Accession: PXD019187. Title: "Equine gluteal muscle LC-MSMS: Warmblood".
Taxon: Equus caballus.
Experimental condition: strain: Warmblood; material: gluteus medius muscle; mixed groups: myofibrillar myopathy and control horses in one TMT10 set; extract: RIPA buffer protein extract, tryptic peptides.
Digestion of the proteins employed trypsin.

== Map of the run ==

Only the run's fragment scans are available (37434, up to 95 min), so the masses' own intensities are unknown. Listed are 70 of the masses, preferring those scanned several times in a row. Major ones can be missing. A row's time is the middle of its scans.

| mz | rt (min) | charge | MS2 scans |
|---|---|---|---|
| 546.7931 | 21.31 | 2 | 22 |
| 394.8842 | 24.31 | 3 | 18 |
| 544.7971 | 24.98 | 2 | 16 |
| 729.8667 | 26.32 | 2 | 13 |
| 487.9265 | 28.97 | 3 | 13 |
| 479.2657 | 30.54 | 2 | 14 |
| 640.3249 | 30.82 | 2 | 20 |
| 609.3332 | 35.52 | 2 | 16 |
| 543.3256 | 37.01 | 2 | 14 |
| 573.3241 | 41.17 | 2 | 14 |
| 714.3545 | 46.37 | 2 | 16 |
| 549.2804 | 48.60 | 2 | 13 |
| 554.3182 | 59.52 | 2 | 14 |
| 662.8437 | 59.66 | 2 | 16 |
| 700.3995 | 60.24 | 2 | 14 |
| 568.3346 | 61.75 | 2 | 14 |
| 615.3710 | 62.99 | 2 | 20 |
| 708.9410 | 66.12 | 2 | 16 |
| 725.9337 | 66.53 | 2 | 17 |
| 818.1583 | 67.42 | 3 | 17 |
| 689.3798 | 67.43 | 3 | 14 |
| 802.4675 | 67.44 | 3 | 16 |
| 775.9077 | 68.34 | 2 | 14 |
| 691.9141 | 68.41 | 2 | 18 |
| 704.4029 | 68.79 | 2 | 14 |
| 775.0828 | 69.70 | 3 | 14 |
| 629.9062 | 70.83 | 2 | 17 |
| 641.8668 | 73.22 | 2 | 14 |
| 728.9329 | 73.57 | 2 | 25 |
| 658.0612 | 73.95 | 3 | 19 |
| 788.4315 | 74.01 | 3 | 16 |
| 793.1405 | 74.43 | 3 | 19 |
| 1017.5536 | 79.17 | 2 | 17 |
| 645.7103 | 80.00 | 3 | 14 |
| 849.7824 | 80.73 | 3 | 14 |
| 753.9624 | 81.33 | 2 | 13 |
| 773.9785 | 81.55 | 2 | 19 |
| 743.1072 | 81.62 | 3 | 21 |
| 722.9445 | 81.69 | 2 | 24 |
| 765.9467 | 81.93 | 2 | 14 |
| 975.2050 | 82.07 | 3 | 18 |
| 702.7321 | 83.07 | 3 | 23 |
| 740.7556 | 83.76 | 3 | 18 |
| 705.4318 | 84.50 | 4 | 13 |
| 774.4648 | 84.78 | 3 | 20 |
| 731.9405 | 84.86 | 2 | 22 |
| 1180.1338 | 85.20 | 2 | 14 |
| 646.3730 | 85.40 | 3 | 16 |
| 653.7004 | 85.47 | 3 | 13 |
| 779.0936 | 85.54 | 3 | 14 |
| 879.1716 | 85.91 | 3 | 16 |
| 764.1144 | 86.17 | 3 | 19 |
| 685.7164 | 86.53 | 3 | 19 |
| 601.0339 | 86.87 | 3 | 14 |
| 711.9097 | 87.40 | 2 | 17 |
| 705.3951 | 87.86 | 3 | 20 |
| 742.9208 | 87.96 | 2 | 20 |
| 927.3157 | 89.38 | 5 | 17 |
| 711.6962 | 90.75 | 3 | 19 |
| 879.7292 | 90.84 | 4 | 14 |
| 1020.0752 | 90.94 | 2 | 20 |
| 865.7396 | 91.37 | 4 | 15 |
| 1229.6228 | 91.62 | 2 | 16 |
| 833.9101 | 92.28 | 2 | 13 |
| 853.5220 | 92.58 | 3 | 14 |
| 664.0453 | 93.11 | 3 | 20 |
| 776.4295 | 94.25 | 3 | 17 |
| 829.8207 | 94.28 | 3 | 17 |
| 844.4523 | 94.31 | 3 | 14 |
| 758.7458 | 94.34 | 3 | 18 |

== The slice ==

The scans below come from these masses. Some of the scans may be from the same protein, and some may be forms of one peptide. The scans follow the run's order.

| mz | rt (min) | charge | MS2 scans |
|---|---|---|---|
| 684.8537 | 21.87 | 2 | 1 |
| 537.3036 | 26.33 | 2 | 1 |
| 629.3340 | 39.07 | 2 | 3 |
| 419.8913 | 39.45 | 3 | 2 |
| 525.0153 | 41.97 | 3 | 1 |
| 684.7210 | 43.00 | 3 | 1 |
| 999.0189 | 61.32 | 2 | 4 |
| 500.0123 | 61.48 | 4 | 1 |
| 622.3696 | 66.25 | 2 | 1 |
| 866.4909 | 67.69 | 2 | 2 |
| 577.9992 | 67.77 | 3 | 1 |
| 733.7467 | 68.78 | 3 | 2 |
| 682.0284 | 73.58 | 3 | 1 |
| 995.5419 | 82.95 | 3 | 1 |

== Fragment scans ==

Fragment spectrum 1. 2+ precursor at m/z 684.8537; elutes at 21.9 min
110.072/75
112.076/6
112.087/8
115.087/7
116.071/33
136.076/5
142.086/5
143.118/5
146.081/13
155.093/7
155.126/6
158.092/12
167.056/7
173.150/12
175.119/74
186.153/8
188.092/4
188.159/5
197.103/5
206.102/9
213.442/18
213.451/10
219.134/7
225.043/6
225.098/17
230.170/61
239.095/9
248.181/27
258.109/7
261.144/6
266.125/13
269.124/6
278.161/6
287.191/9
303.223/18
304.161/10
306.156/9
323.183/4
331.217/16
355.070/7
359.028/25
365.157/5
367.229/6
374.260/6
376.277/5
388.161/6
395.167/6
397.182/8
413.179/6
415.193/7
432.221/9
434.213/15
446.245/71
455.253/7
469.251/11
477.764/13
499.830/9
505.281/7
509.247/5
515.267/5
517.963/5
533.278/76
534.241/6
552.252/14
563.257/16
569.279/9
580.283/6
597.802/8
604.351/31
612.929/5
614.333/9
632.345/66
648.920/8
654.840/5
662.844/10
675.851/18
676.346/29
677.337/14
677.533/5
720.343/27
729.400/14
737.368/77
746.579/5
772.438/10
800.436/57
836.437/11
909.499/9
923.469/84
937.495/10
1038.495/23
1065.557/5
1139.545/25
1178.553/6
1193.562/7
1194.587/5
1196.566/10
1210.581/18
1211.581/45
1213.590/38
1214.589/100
Possible peptides:
1. (+229.16)-TDSVPAHQER [99%]
Ion assignments:
- 175.119: y_1
- 304.161: y_2
- 432.221: y_3
- 569.279: y_4
- 737.368: y_6
- 836.437: y_7
- 923.469: y_8
- 1038.495: y_9
- 331.217: b_1
- 446.245: b_2
- 533.278: b_3
- 632.345: b_4
- 729.400: b_5
- 800.436: b_6
- 937.495: b_7
- 469.251: b_7(2+)
- 1065.557: b_8
- 1194.587: b_9
- 597.802: b_9(2+)
- 158.092: y_1-NH3
- 415.193: y_3-NH3
- 552.252: y_4-NH3
- 720.343: y_6-NH3
- 515.267: b_3-H2O
- 614.333: b_4-H2O
- 303.223: a_1
- 505.281: a_3
- 604.351: a_4
- 772.438: a_6
- 909.499: a_7
- 675.851: precursor-H2O(2+)
- 676.346: precursor-NH3(2+)
- 258.109: int. QE
- 266.125: int. HQ
- 306.156: int. PAH
- 395.167: int. HQE
- 434.213: int. PAHQ
- 563.257: int. PAHQE
- 110.072: Imm-H
- 112.087: Imm-R-NH3
- 230.170: whole tag

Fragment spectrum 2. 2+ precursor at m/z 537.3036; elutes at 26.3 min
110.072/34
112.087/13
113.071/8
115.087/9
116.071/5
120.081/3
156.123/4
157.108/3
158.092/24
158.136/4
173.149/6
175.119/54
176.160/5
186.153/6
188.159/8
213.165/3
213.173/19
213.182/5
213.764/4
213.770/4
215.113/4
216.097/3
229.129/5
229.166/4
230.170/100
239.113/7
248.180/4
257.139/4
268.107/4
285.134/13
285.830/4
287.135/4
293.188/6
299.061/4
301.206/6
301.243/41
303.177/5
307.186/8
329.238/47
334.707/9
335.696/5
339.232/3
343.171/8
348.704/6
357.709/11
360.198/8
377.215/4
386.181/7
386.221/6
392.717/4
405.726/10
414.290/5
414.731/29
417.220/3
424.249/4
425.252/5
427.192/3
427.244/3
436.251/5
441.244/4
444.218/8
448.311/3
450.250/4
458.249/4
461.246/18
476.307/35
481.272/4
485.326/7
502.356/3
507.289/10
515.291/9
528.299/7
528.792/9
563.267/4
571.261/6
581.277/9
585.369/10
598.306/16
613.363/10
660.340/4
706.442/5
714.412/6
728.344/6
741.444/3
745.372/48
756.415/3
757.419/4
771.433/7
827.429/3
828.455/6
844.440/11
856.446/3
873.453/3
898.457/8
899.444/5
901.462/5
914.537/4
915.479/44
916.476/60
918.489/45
Possible peptides:
1. (+229.16)-VFHTGGAR [99%]
Ion assignments:
- 175.119: y_1
- 303.177: y_3
- 360.198: y_4
- 461.246: y_5
- 598.306: y_6
- 745.372: y_7
- 329.238: b_1
- 476.307: b_2
- 613.363: b_3
- 714.412: b_4
- 357.709: b_4(2+)
- 771.433: b_5
- 386.221: b_5(2+)
- 828.455: b_6
- 414.731: b_6(2+)
- 450.250: b_7(2+)
- 157.108: y_1-H2O
- 158.092: y_1-NH3
- 229.129: y_2-NH3
- 343.171: y_4-NH3
- 444.218: y_5-NH3
- 581.277: y_6-NH3
- 728.344: y_7-NH3
- 348.704: b_4-H2O(2+)
- 377.215: b_5-H2O(2+)
- 405.726: b_6-H2O(2+)
- 441.244: b_7-H2O(2+)
- 301.243: a_1
- 448.311: a_2
- 585.369: a_3
- 528.299: precursor-H2O(2+)
- 528.792: precursor-NH3(2+)
- 216.097: int. TGG
- 239.113: int. HT
- 257.139: int. FH-CO
- 285.134: int. FH
- 287.135: int. TGGA
- 386.181: int. FHT
- 110.072: Imm-H
- 112.087: Imm-R-NH3
- 120.081: Imm-F
- 230.170: whole tag

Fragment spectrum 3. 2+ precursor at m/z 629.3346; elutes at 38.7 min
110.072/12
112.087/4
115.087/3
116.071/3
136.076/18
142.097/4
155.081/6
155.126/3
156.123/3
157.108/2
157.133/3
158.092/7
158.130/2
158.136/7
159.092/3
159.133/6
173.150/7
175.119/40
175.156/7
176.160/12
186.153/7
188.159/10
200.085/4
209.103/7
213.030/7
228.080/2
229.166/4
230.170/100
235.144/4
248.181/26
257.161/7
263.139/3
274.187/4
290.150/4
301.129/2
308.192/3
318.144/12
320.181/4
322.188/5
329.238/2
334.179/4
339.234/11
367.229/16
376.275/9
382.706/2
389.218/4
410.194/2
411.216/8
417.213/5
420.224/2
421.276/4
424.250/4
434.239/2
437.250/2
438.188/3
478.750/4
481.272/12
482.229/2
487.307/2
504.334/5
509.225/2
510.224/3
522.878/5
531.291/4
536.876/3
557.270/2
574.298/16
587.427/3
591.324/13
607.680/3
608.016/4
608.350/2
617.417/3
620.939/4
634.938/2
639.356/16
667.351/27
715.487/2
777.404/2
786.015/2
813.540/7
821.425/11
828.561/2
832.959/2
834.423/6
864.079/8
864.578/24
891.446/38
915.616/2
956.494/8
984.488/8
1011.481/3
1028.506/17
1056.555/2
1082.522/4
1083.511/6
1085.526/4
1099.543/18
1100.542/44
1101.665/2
Possible peptides:
1. (+229.16)-HGGWPGYVR [99%]
Ion assignments:
- 175.119: y_1
- 274.187: y_2
- 437.250: y_3
- 591.324: y_5
- 777.404: y_6
- 834.423: y_7
- 891.446: y_8
- 367.229: b_1
- 424.250: b_2
- 481.272: b_3
- 667.351: b_4
- 334.179: b_4(2+)
- 382.706: b_5(2+)
- 821.425: b_6
- 411.216: b_6(2+)
- 984.488: b_7
- 157.108: y_1-H2O
- 158.092: y_1-NH3
- 257.161: y_2-NH3
- 420.224: y_3-NH3
- 574.298: y_5-NH3
- 339.234: a_1
- 639.356: a_4
- 956.494: a_7
- 301.129: int. GGW
- 318.144: int. PGY
- 417.213: int. PGYV
- 110.072: Imm-H
- 112.087: Imm-R-NH3
- 136.076: Imm-Y
- 159.092: Imm-W
- 230.170: whole tag

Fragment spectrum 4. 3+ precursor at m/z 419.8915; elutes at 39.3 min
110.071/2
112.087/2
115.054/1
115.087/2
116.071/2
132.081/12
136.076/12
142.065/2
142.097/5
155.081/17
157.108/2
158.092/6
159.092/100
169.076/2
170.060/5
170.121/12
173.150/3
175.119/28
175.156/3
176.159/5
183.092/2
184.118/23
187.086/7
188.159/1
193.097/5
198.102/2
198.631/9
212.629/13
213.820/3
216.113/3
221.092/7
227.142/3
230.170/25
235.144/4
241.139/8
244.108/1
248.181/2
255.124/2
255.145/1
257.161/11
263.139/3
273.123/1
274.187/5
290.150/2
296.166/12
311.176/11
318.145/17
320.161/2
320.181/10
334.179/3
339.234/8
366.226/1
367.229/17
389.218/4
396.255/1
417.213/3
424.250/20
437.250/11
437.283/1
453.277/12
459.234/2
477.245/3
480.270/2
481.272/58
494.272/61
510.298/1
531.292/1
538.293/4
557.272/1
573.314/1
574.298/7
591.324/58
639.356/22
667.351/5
Same neutral mass as scan 3, at another charge. Shared peaks include scan 3's b_2, b_3, b_4, b_4(2+), y_1, y_2, y_3 and y_5.
Possible peptides:
1. (+229.16)-HGGWPGYVR [99%]
Ion assignments:
- 175.119: y_1
- 274.187: y_2
- 437.250: y_3
- 494.272: y_4
- 591.324: y_5
- 296.166: y_5(2+)
- 367.229: b_1
- 184.118: b_1(2+)
- 424.250: b_2
- 212.629: b_2(2+)
- 481.272: b_3
- 241.139: b_3(2+)
- 667.351: b_4
- 334.179: b_4(2+)
- 157.108: y_1-H2O
- 158.092: y_1-NH3
- 257.161: y_2-NH3
- 477.245: y_4-NH3
- 574.298: y_5-NH3
- 339.234: a_1
- 396.255: a_2
- 453.277: a_3
- 639.356: a_4
- 155.081: int. PG
- 193.097: int. GY-CO
- 216.113: int. GW-CO
- 221.092: int. GY
- 235.144: int. YV-CO
- 244.108: int. GW
- 263.139: int. YV
- 318.145: int. PGY
- 320.161: int. GYV
- 417.213: int. PGYV
- 110.071: Imm-H
- 112.087: Imm-R-NH3
- 136.076: Imm-Y
- 159.092: Imm-W
- 230.170: whole tag

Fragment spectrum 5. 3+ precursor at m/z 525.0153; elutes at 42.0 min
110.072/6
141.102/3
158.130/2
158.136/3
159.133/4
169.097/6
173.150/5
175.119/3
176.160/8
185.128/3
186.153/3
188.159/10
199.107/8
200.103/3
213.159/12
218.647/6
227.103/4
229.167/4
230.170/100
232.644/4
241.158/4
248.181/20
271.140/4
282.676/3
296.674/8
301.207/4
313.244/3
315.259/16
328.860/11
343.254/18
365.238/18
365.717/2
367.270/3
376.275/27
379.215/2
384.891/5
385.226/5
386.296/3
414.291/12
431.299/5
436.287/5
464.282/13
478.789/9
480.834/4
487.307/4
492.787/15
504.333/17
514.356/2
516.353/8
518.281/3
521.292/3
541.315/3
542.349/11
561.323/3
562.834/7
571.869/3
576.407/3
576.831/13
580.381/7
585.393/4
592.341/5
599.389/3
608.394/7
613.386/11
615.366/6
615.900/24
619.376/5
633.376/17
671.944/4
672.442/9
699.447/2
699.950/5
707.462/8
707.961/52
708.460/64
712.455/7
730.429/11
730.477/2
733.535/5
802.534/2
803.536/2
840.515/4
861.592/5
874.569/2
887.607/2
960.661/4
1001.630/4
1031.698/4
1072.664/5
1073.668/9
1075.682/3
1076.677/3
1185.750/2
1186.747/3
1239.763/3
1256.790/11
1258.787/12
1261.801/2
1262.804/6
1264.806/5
Possible peptides:
1. (+229.16)-IAQAVQK(+229.16)K(+229.16) [99%]
Ion assignments:
- 376.275: y_1
- 733.535: y_2
- 367.270: y_2(2+)
- 861.592: y_3
- 431.299: y_3(2+)
- 960.661: y_4
- 480.834: y_4(2+)
- 1031.698: y_5
- 516.353: y_5(2+)
- 580.381: y_6(2+)
- 615.900: y_7(2+)
- 343.254: b_1
- 414.291: b_2
- 542.349: b_3
- 613.386: b_4
- 712.455: b_5
- 840.515: b_6
- 599.389: b_7(2+)
- 571.869: y_6-NH3(2+)
- 315.259: a_1
- 386.296: a_2
- 514.356: a_3
- 585.393: a_4
- 271.140: int. AQA
- 230.170: whole tag

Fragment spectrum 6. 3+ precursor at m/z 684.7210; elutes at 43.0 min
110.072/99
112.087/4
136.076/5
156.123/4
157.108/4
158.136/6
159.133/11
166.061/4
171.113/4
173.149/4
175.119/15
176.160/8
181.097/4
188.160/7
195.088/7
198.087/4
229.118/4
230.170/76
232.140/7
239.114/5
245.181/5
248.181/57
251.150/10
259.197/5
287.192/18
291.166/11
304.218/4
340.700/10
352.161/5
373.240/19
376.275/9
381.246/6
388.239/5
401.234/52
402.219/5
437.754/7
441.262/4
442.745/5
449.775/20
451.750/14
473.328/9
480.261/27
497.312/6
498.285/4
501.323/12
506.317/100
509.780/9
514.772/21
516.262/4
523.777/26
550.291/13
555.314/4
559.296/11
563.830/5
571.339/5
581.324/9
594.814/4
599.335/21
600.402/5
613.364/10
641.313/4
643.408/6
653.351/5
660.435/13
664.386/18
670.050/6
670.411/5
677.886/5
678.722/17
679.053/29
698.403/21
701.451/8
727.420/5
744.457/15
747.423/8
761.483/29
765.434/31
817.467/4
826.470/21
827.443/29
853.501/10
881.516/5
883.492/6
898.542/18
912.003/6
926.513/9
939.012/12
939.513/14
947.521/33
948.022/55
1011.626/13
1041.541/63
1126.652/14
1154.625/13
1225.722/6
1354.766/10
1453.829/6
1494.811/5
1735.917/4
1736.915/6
Possible peptides:
1. (+229.16)-GNPTVEVDLHTAK(+229.16)GR [99%]
Ion assignments:
- 175.119: y_1
- 232.140: y_2
- 660.435: y_4
- 761.483: y_5
- 381.246: y_5(2+)
- 898.542: y_6
- 449.775: y_6(2+)
- 1011.626: y_7
- 506.317: y_7(2+)
- 1126.652: y_8
- 563.830: y_8(2+)
- 1225.722: y_9
- 613.364: y_9(2+)
- 1354.766: y_10
- 677.886: y_10(2+)
- 1453.829: y_11
- 727.420: y_11(2+)
- 826.470: y_13(2+)
- 883.492: y_14(2+)
- 287.192: b_1
- 401.234: b_2
- 498.285: b_3
- 599.335: b_4
- 698.403: b_5
- 827.443: b_6
- 926.513: b_7
- 1041.541: b_8
- 1154.625: b_9
- 157.108: y_1-H2O
- 643.408: y_4-NH3
- 744.457: y_5-NH3
- 881.516: y_6-NH3
- 441.262: y_6-NH3(2+)
- 497.312: y_7-H2O(2+)
- 555.314: y_8-NH3(2+)
- 817.467: y_13-H2O(2+)
- 581.324: b_4-H2O
- 259.197: a_1
- 373.240: a_2
- 571.339: a_4
- 670.411: a_5
- 678.722: precursor-H2O(3+)
- 679.053: precursor-NH3(3+)
- 229.118: int. VE
- 239.114: int. HT
- 251.150: int. LH
- 641.313: int. PTVEVD
- 110.072: Imm-H
- 112.087: Imm-R-NH3
- 230.170: whole tag

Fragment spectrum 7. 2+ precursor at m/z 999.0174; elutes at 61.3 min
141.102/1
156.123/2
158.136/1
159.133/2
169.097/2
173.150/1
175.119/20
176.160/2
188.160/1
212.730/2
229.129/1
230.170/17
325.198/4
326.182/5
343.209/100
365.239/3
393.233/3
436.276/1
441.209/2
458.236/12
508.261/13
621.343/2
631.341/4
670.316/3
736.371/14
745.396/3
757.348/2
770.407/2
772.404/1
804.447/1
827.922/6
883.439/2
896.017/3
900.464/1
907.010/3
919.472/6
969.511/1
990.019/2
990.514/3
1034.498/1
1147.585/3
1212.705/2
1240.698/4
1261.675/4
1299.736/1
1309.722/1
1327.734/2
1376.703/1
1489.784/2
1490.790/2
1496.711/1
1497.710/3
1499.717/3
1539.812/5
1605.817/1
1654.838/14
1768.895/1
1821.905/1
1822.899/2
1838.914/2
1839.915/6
Possible peptides:
1. (+229.16)-YDLDFK(+229.16)SPDDPAR [99%]
Ion assignments:
- 175.119: y_1
- 343.209: y_3
- 458.236: y_4
- 670.316: y_6
- 757.348: y_7
- 1261.675: y_9
- 631.341: y_9(2+)
- 1376.703: y_10
- 1489.784: y_11
- 745.396: y_11(2+)
- 393.233: b_1
- 508.261: b_2
- 621.343: b_3
- 736.371: b_4
- 883.439: b_5
- 1240.698: b_6
- 1327.734: b_7
- 1539.812: b_9
- 770.407: b_9(2+)
- 1654.838: b_10
- 827.922: b_10(2+)
- 229.129: y_2-NH3
- 325.198: y_3-H2O
- 326.182: y_3-NH3
- 441.209: y_4-NH3
- 1309.722: b_7-H2O
- 365.239: a_1
- 1212.705: a_6
- 1299.736: a_7
- 990.019: precursor-H2O(2+)
- 990.514: precursor-NH3(2+)
- 141.102: int. PA-CO
- 169.097: int. PA
- 230.170: whole tag
- 1490.790: y_11 13C

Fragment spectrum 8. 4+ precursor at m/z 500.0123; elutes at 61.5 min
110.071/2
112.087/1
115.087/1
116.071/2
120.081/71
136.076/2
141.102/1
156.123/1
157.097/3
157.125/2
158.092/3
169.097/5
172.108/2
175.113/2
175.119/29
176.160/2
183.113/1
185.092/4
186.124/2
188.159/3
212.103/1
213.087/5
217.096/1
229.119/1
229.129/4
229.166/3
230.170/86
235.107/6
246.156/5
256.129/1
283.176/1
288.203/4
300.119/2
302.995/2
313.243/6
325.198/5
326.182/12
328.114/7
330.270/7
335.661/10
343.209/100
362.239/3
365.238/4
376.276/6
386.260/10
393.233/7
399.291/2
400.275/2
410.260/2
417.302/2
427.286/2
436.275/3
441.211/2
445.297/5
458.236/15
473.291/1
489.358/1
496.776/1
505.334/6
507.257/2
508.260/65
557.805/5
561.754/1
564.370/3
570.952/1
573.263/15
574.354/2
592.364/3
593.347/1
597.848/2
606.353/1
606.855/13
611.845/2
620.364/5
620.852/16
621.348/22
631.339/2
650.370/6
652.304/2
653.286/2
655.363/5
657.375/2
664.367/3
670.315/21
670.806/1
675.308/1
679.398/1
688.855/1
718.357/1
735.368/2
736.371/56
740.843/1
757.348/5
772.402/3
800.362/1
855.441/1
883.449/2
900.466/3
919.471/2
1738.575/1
The same neutral mass as scan 7, in a different charge state and at about the same time. Recurring here: scan 7's b_3, b_4, y_1, y_3, y_4, y_6, y_7 and y_9(2+).
Possible peptides:
1. (+229.16)-YDLDFK(+229.16)SPDDPAR [99%]
Ion assignments:
- 175.119: y_1
- 246.156: y_2
- 343.209: y_3
- 172.108: y_3(2+)
- 458.236: y_4
- 573.263: y_5
- 670.315: y_6
- 335.661: y_6(2+)
- 757.348: y_7
- 557.805: y_8(2+)
- 631.339: y_9(2+)
- 688.855: y_10(2+)
- 393.233: b_1
- 508.260: b_2
- 621.348: b_3
- 736.371: b_4
- 620.852: b_6(2+)
- 664.367: b_7(2+)
- 158.092: y_1-NH3
- 229.129: y_2-NH3
- 325.198: y_3-H2O
- 326.182: y_3-NH3
- 441.211: y_4-NH3
- 652.304: y_6-H2O
- 653.286: y_6-NH3
- 718.357: b_4-H2O
- 611.845: b_6-H2O(2+)
- 655.363: b_7-H2O(2+)
- 365.238: a_1
- 593.347: a_3
- 141.102: int. PA-CO
- 157.097: int. SP-CO
- 169.097: int. PA
- 185.092: int. SP
- 213.087: int. PD
- 229.119: int. DL
- 300.119: int. SPD
- 328.114: int. PDD
- 417.302: int. K(+229.16)S-CO
- 427.286: int. K(+229.16)S-H2O
- 445.297: int. K(+229.16)S
- 505.334: int. FK(+229.16)
- 574.354: int. FK(+229.16)S-H2O
- 592.364: int. FK(+229.16)S
- 620.364: int. DFK(+229.16)
- 657.375: int. K(+229.16)SPD
- 112.087: Imm-R-NH3
- 120.081: Imm-F
- 136.076: Imm-Y
- 230.170: whole tag

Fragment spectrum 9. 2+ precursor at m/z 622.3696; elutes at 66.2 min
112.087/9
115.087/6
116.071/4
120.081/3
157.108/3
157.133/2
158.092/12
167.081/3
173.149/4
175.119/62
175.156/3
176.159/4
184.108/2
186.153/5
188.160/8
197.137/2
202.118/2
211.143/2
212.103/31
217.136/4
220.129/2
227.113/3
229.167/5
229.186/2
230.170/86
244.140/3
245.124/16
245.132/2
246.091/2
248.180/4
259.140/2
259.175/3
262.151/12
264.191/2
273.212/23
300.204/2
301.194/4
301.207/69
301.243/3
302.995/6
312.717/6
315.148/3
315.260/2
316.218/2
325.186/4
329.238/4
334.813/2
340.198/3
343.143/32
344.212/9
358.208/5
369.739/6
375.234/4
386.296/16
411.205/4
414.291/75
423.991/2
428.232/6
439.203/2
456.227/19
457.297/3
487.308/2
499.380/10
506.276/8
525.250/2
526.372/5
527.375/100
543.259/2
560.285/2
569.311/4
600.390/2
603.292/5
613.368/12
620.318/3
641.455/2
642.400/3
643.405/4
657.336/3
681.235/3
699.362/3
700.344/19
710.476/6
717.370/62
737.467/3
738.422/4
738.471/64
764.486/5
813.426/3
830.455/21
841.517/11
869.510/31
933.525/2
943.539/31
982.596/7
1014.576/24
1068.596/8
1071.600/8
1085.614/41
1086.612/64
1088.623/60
Possible peptides:
1. (+229.16)-ALLPNMISR [99%]
Ion assignments:
- 175.119: y_1
- 262.151: y_2
- 375.234: y_3
- 506.276: y_4
- 620.318: y_5
- 717.370: y_6
- 830.455: y_7
- 943.539: y_8
- 301.207: b_1
- 414.291: b_2
- 527.375: b_3
- 738.471: b_5
- 869.510: b_6
- 982.596: b_7
- 157.108: y_1-H2O
- 158.092: y_1-NH3
- 244.140: y_2-H2O
- 245.124: y_2-NH3
- 358.208: y_3-NH3
- 603.292: y_5-NH3
- 699.362: y_6-H2O
- 700.344: y_6-NH3
- 813.426: y_7-NH3
- 273.212: a_1
- 386.296: a_2
- 499.380: a_3
- 710.476: a_5
- 841.517: a_6
- 613.368: precursor-H2O(2+)
- 184.108: int. PN-CO
- 211.143: int. LP
- 212.103: int. PN
- 217.136: int. MI-CO
- 245.132: int. MI
- 246.091: int. NM
- 325.186: int. LPN
- 343.143: int. PNM
- 456.227: int. LPNM
- 543.259: int. PNMIS
- 112.087: Imm-R-NH3
- 230.170: whole tag

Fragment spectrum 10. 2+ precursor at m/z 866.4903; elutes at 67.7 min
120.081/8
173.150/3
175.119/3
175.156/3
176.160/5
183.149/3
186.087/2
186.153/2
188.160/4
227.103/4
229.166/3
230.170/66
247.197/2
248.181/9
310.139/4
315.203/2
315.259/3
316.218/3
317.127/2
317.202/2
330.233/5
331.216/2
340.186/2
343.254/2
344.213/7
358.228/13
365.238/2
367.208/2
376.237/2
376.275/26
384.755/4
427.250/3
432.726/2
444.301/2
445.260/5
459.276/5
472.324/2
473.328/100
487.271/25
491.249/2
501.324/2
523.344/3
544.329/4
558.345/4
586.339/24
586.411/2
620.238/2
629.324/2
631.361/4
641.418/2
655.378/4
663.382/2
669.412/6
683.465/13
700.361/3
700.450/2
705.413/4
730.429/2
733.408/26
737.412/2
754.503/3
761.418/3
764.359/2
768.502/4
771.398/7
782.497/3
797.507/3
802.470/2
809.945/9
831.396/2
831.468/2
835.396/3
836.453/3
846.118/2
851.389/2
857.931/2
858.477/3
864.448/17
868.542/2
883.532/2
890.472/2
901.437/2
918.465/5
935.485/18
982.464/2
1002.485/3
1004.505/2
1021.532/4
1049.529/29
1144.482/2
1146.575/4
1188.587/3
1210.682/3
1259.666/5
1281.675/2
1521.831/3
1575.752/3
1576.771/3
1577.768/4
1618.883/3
Possible peptides:
1. (+229.16)-QEVFMANPIPK(+229.16) [99%]
Ion assignments:
- 376.275: y_1
- 473.328: y_2
- 586.411: y_3
- 683.465: y_4
- 797.507: y_5
- 868.542: y_6
- 358.228: b_1
- 487.271: b_2
- 586.339: b_3
- 733.408: b_4
- 864.448: b_5
- 935.485: b_6
- 1049.529: b_7
- 1146.575: b_8
- 1259.666: b_9
- 918.465: b_6-NH3
- 330.233: a_1
- 459.276: a_2
- 558.345: a_3
- 705.413: a_4
- 836.453: a_5
- 1021.532: a_7
- 186.087: int. AN
- 317.127: int. MAN
- 120.081: Imm-F
- 230.170: whole tag

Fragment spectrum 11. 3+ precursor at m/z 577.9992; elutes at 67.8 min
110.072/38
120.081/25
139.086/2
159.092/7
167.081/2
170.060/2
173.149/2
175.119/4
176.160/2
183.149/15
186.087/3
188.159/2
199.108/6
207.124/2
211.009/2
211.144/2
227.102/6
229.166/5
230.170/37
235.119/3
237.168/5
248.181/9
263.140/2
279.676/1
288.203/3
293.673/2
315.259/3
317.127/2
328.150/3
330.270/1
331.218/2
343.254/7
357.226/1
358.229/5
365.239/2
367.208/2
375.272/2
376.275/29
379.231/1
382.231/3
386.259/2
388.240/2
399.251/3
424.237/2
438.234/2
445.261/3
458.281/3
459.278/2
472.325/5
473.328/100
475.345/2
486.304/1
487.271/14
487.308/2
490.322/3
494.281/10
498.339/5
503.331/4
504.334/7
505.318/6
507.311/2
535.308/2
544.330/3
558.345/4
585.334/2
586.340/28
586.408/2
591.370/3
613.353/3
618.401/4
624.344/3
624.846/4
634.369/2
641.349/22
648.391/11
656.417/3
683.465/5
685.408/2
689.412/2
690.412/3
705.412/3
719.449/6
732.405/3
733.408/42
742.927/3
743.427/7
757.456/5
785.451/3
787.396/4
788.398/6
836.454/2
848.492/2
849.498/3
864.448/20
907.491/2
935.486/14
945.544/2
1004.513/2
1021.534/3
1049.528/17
The same neutral mass as scan 10, at another charge and at about the same time. Shared peaks include scan 10's b_4, b_5, b_6, b_7, y_1, y_2, y_3 and y_4.
Possible peptides:
1. (+229.16)-QEVFMANPIPK(+229.16) [99%]
Ion assignments:
- 376.275: y_1
- 473.328: y_2
- 237.168: y_2(2+)
- 586.408: y_3
- 683.465: y_4
- 358.229: b_1
- 487.271: b_2
- 586.340: b_3
- 733.408: b_4
- 864.448: b_5
- 935.486: b_6
- 1049.528: b_7
- 459.278: a_2
- 558.345: a_3
- 705.412: a_4
- 836.454: a_5
- 907.491: a_6
- 1021.534: a_7
- 183.149: int. PI-CO
- 186.087: int. AN
- 211.144: int. PI
- 317.127: int. MAN
- 120.081: Imm-F
- 230.170: whole tag
Further peaks fit a co-eluting peptide: (+229.16)-LFTGHPETLEK(+229.16), 3+, precursor 577.33. Ions: b_2 490.322, y_2 505.318, b_3 591.370, y_3 618.401, b_4 648.391, y_4 719.449, b_5 785.451, y_5 848.492, y_6 945.544

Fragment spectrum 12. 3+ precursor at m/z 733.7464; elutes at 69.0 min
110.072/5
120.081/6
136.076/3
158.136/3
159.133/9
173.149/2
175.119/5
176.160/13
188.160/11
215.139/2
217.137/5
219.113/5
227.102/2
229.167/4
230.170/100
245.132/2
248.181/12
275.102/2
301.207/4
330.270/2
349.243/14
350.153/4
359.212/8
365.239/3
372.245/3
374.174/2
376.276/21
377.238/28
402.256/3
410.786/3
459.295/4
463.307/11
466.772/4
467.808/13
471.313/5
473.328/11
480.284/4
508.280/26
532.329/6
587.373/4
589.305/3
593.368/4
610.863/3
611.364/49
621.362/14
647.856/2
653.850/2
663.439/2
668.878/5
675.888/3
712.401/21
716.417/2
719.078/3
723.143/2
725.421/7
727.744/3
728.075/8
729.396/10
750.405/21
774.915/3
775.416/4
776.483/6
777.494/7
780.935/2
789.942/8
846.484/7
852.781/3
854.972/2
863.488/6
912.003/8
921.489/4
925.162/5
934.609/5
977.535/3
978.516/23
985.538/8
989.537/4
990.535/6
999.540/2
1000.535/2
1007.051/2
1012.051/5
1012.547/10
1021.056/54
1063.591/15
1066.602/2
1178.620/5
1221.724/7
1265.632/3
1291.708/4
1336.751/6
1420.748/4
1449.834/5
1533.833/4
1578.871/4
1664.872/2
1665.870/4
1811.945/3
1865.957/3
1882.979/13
Possible peptides:
1. (+229.16)-FMIELDGTENK(+229.16)SK(+229.16) [99%]
Ion assignments:
- 376.276: y_1
- 463.307: y_2
- 410.786: y_3(2+)
- 934.609: y_4
- 467.808: y_4(2+)
- 532.329: y_5(2+)
- 1221.724: y_7
- 611.364: y_7(2+)
- 1336.751: y_8
- 668.878: y_8(2+)
- 1449.834: y_9
- 725.421: y_9(2+)
- 1578.871: y_10
- 789.942: y_10(2+)
- 846.484: y_11(2+)
- 912.003: y_12(2+)
- 377.238: b_1
- 508.280: b_2
- 621.362: b_3
- 750.405: b_4
- 863.488: b_5
- 978.516: b_6
- 1265.632: b_9
- 459.295: y_4-NH3(2+)
- 716.417: y_9-H2O(2+)
- 780.935: y_10-H2O(2+)
- 349.243: a_1
- 480.284: a_2
- 593.368: a_3
- 727.744: precursor-H2O(3+)
- 728.075: precursor-NH3(3+)
- 217.137: int. MI-CO
- 245.132: int. MI
- 374.174: int. MIE
- 120.081: Imm-F
- 230.170: whole tag

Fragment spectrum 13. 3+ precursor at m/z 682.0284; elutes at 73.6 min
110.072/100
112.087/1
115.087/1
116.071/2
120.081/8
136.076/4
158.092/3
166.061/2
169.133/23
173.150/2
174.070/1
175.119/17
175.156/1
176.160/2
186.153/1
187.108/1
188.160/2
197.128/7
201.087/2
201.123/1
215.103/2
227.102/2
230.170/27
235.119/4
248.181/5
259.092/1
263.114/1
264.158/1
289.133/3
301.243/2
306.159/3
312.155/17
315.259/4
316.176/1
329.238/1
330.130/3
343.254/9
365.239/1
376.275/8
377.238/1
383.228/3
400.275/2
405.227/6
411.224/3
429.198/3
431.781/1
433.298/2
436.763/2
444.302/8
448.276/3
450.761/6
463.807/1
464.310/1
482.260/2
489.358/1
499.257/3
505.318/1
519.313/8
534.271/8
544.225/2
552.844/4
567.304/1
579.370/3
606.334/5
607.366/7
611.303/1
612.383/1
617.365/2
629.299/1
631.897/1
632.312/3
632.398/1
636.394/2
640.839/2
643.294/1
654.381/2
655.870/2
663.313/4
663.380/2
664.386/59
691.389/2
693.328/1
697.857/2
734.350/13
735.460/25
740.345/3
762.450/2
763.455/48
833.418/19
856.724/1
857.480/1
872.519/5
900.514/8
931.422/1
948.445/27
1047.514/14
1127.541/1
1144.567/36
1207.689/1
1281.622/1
Possible peptides:
1. (+229.16)-LTYGVHPVDVAEEVMR [99%]
Ion assignments:
- 175.119: y_1
- 306.159: y_2
- 405.227: y_3
- 534.271: y_4
- 663.313: y_5
- 734.350: y_6
- 833.418: y_7
- 948.445: y_8
- 1047.514: y_9
- 1144.567: y_10
- 1281.622: y_11
- 343.254: b_1
- 444.302: b_2
- 607.366: b_3
- 664.386: b_4
- 763.455: b_5
- 900.514: b_6
- 450.761: b_6(2+)
- 606.334: b_9(2+)
- 655.870: b_10(2+)
- 691.389: b_11(2+)
- 158.092: y_1-NH3
- 289.133: y_2-NH3
- 931.422: y_8-NH3
- 1127.541: y_10-NH3
- 632.312: y_11-H2O(2+)
- 315.259: a_1
- 579.370: a_3
- 636.394: a_4
- 735.460: a_5
- 872.519: a_6
- 169.133: int. PV-CO
- 187.108: int. VD-CO
- 197.128: int. PV
- 201.087: int. AE
- 215.103: int. VD
- 235.119: int. HP
- 259.092: int. EE
- 312.155: int. PVD
- 330.130: int. AEE
- 411.224: int. PVDV
- 429.198: int. VAEE
- 482.260: int. PVDVA
- 611.303: int. PVDVAE
- 110.072: Imm-H
- 112.087: Imm-R-NH3
- 136.076: Imm-Y
- 230.170: whole tag

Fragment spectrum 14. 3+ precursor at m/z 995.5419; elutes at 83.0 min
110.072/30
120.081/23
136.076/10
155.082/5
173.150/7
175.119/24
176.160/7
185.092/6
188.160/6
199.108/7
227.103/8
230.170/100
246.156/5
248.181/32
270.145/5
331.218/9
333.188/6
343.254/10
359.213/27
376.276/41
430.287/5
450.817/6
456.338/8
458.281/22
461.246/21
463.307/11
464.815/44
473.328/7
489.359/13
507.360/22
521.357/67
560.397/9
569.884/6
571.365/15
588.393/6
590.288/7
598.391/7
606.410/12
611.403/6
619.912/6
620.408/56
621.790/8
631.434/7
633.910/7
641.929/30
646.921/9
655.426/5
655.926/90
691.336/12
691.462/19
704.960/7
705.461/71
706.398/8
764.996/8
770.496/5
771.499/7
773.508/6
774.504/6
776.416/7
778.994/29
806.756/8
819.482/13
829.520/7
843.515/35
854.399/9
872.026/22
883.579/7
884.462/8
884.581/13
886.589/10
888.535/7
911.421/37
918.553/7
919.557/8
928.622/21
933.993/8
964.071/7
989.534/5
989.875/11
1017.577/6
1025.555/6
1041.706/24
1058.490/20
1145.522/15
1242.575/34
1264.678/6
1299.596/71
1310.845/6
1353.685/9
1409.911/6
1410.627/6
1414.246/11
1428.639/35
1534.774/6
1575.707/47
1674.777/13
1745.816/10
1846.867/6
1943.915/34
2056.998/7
Possible peptides:
1. (+229.16)-EVLK(+229.16)LPTAVFEGPSFGYTEQSAR [99%]
Ion assignments:
- 175.119: y_1
- 246.156: y_2
- 333.188: y_3
- 461.246: y_4
- 590.288: y_5
- 691.336: y_6
- 854.399: y_7
- 911.421: y_8
- 1058.490: y_9
- 1145.522: y_10
- 1242.575: y_11
- 621.790: y_11(2+)
- 1299.596: y_12
- 1428.639: y_13
- 1575.707: y_14
- 1674.777: y_15
- 1745.816: y_16
- 1846.867: y_17
- 1943.915: y_18
- 2056.998: y_19
- 359.213: b_1
- 458.281: b_2
- 571.365: b_3
- 928.622: b_4
- 464.815: b_4(2+)
- 1041.706: b_5
- 521.357: b_5(2+)
- 569.884: b_6(2+)
- 620.408: b_7(2+)
- 1310.845: b_8
- 655.926: b_8(2+)
- 1409.911: b_9
- 705.461: b_9(2+)
- 778.994: b_10(2+)
- 843.515: b_11(2+)
- 872.026: b_12(2+)
- 964.071: b_14(2+)
- 1410.627: y_13-H2O
- 611.403: b_7-H2O(2+)
- 646.921: b_8-H2O(2+)
- 331.218: a_1
- 430.287: a_2
- 989.534: precursor-H2O(3+)
- 989.875: precursor-NH3(3+)
- 155.082: int. GP
- 185.092: int. PS
- 199.108: int. PT
- 270.145: int. PTA
- 120.081: Imm-F
- 136.076: Imm-Y
- 230.170: whole tag

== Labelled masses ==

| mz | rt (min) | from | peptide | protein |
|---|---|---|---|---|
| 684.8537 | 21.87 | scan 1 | (+229.16)-TDSVPAHQER | HCCS |
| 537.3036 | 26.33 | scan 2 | (+229.16)-VFHTGGAR | DHRS7C |
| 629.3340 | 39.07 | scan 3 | (+229.16)-HGGWPGYVR | HSPB1 |
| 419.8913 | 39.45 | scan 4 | (+229.16)-HGGWPGYVR | HSPB1 |
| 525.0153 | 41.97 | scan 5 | (+229.16)-IAQAVQK(+229.16)K(+229.16) | ENO3 |
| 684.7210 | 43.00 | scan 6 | (+229.16)-GNPTVEVDLHTAK(+229.16)GR | ENO3 |
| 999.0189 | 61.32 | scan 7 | (+229.16)-YDLDFK(+229.16)SPDDPAR | ENO3 |
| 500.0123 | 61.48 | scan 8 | (+229.16)-YDLDFK(+229.16)SPDDPAR | ENO3 |
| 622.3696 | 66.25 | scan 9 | (+229.16)-ALLPNMISR | DHRS7C |
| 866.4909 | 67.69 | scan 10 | (+229.16)-QEVFMANPIPK(+229.16) | DHRS7C |
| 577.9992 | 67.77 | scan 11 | (+229.16)-QEVFMANPIPK(+229.16) | DHRS7C |
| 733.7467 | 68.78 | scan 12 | (+229.16)-FMIELDGTENK(+229.16)SK(+229.16) | ENO3 |
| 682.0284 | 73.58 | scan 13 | (+229.16)-LTYGVHPVDVAEEVMR | DHRS7C |
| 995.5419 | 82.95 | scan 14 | (+229.16)-EVLK(+229.16)LPTAVFEGPSFGYTEQSAR | DTNA |

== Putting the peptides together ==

- Scans 2, 9, 10, 11 and 13: 4 peptides of Dehydrogenase/reductase SDR family member 7C (DHRS7C, F7AS64). These scans cover residues 56-63, 161-169, 249-264 and 271-281 of its 312 residues.
- Scans 5, 6, 7, 8 and 12: 4 peptides of Beta-enolase (ENO3, F7C959). These scans cover residues 30-44, 107-119, 271-283 and 342-349 of its 448 residues.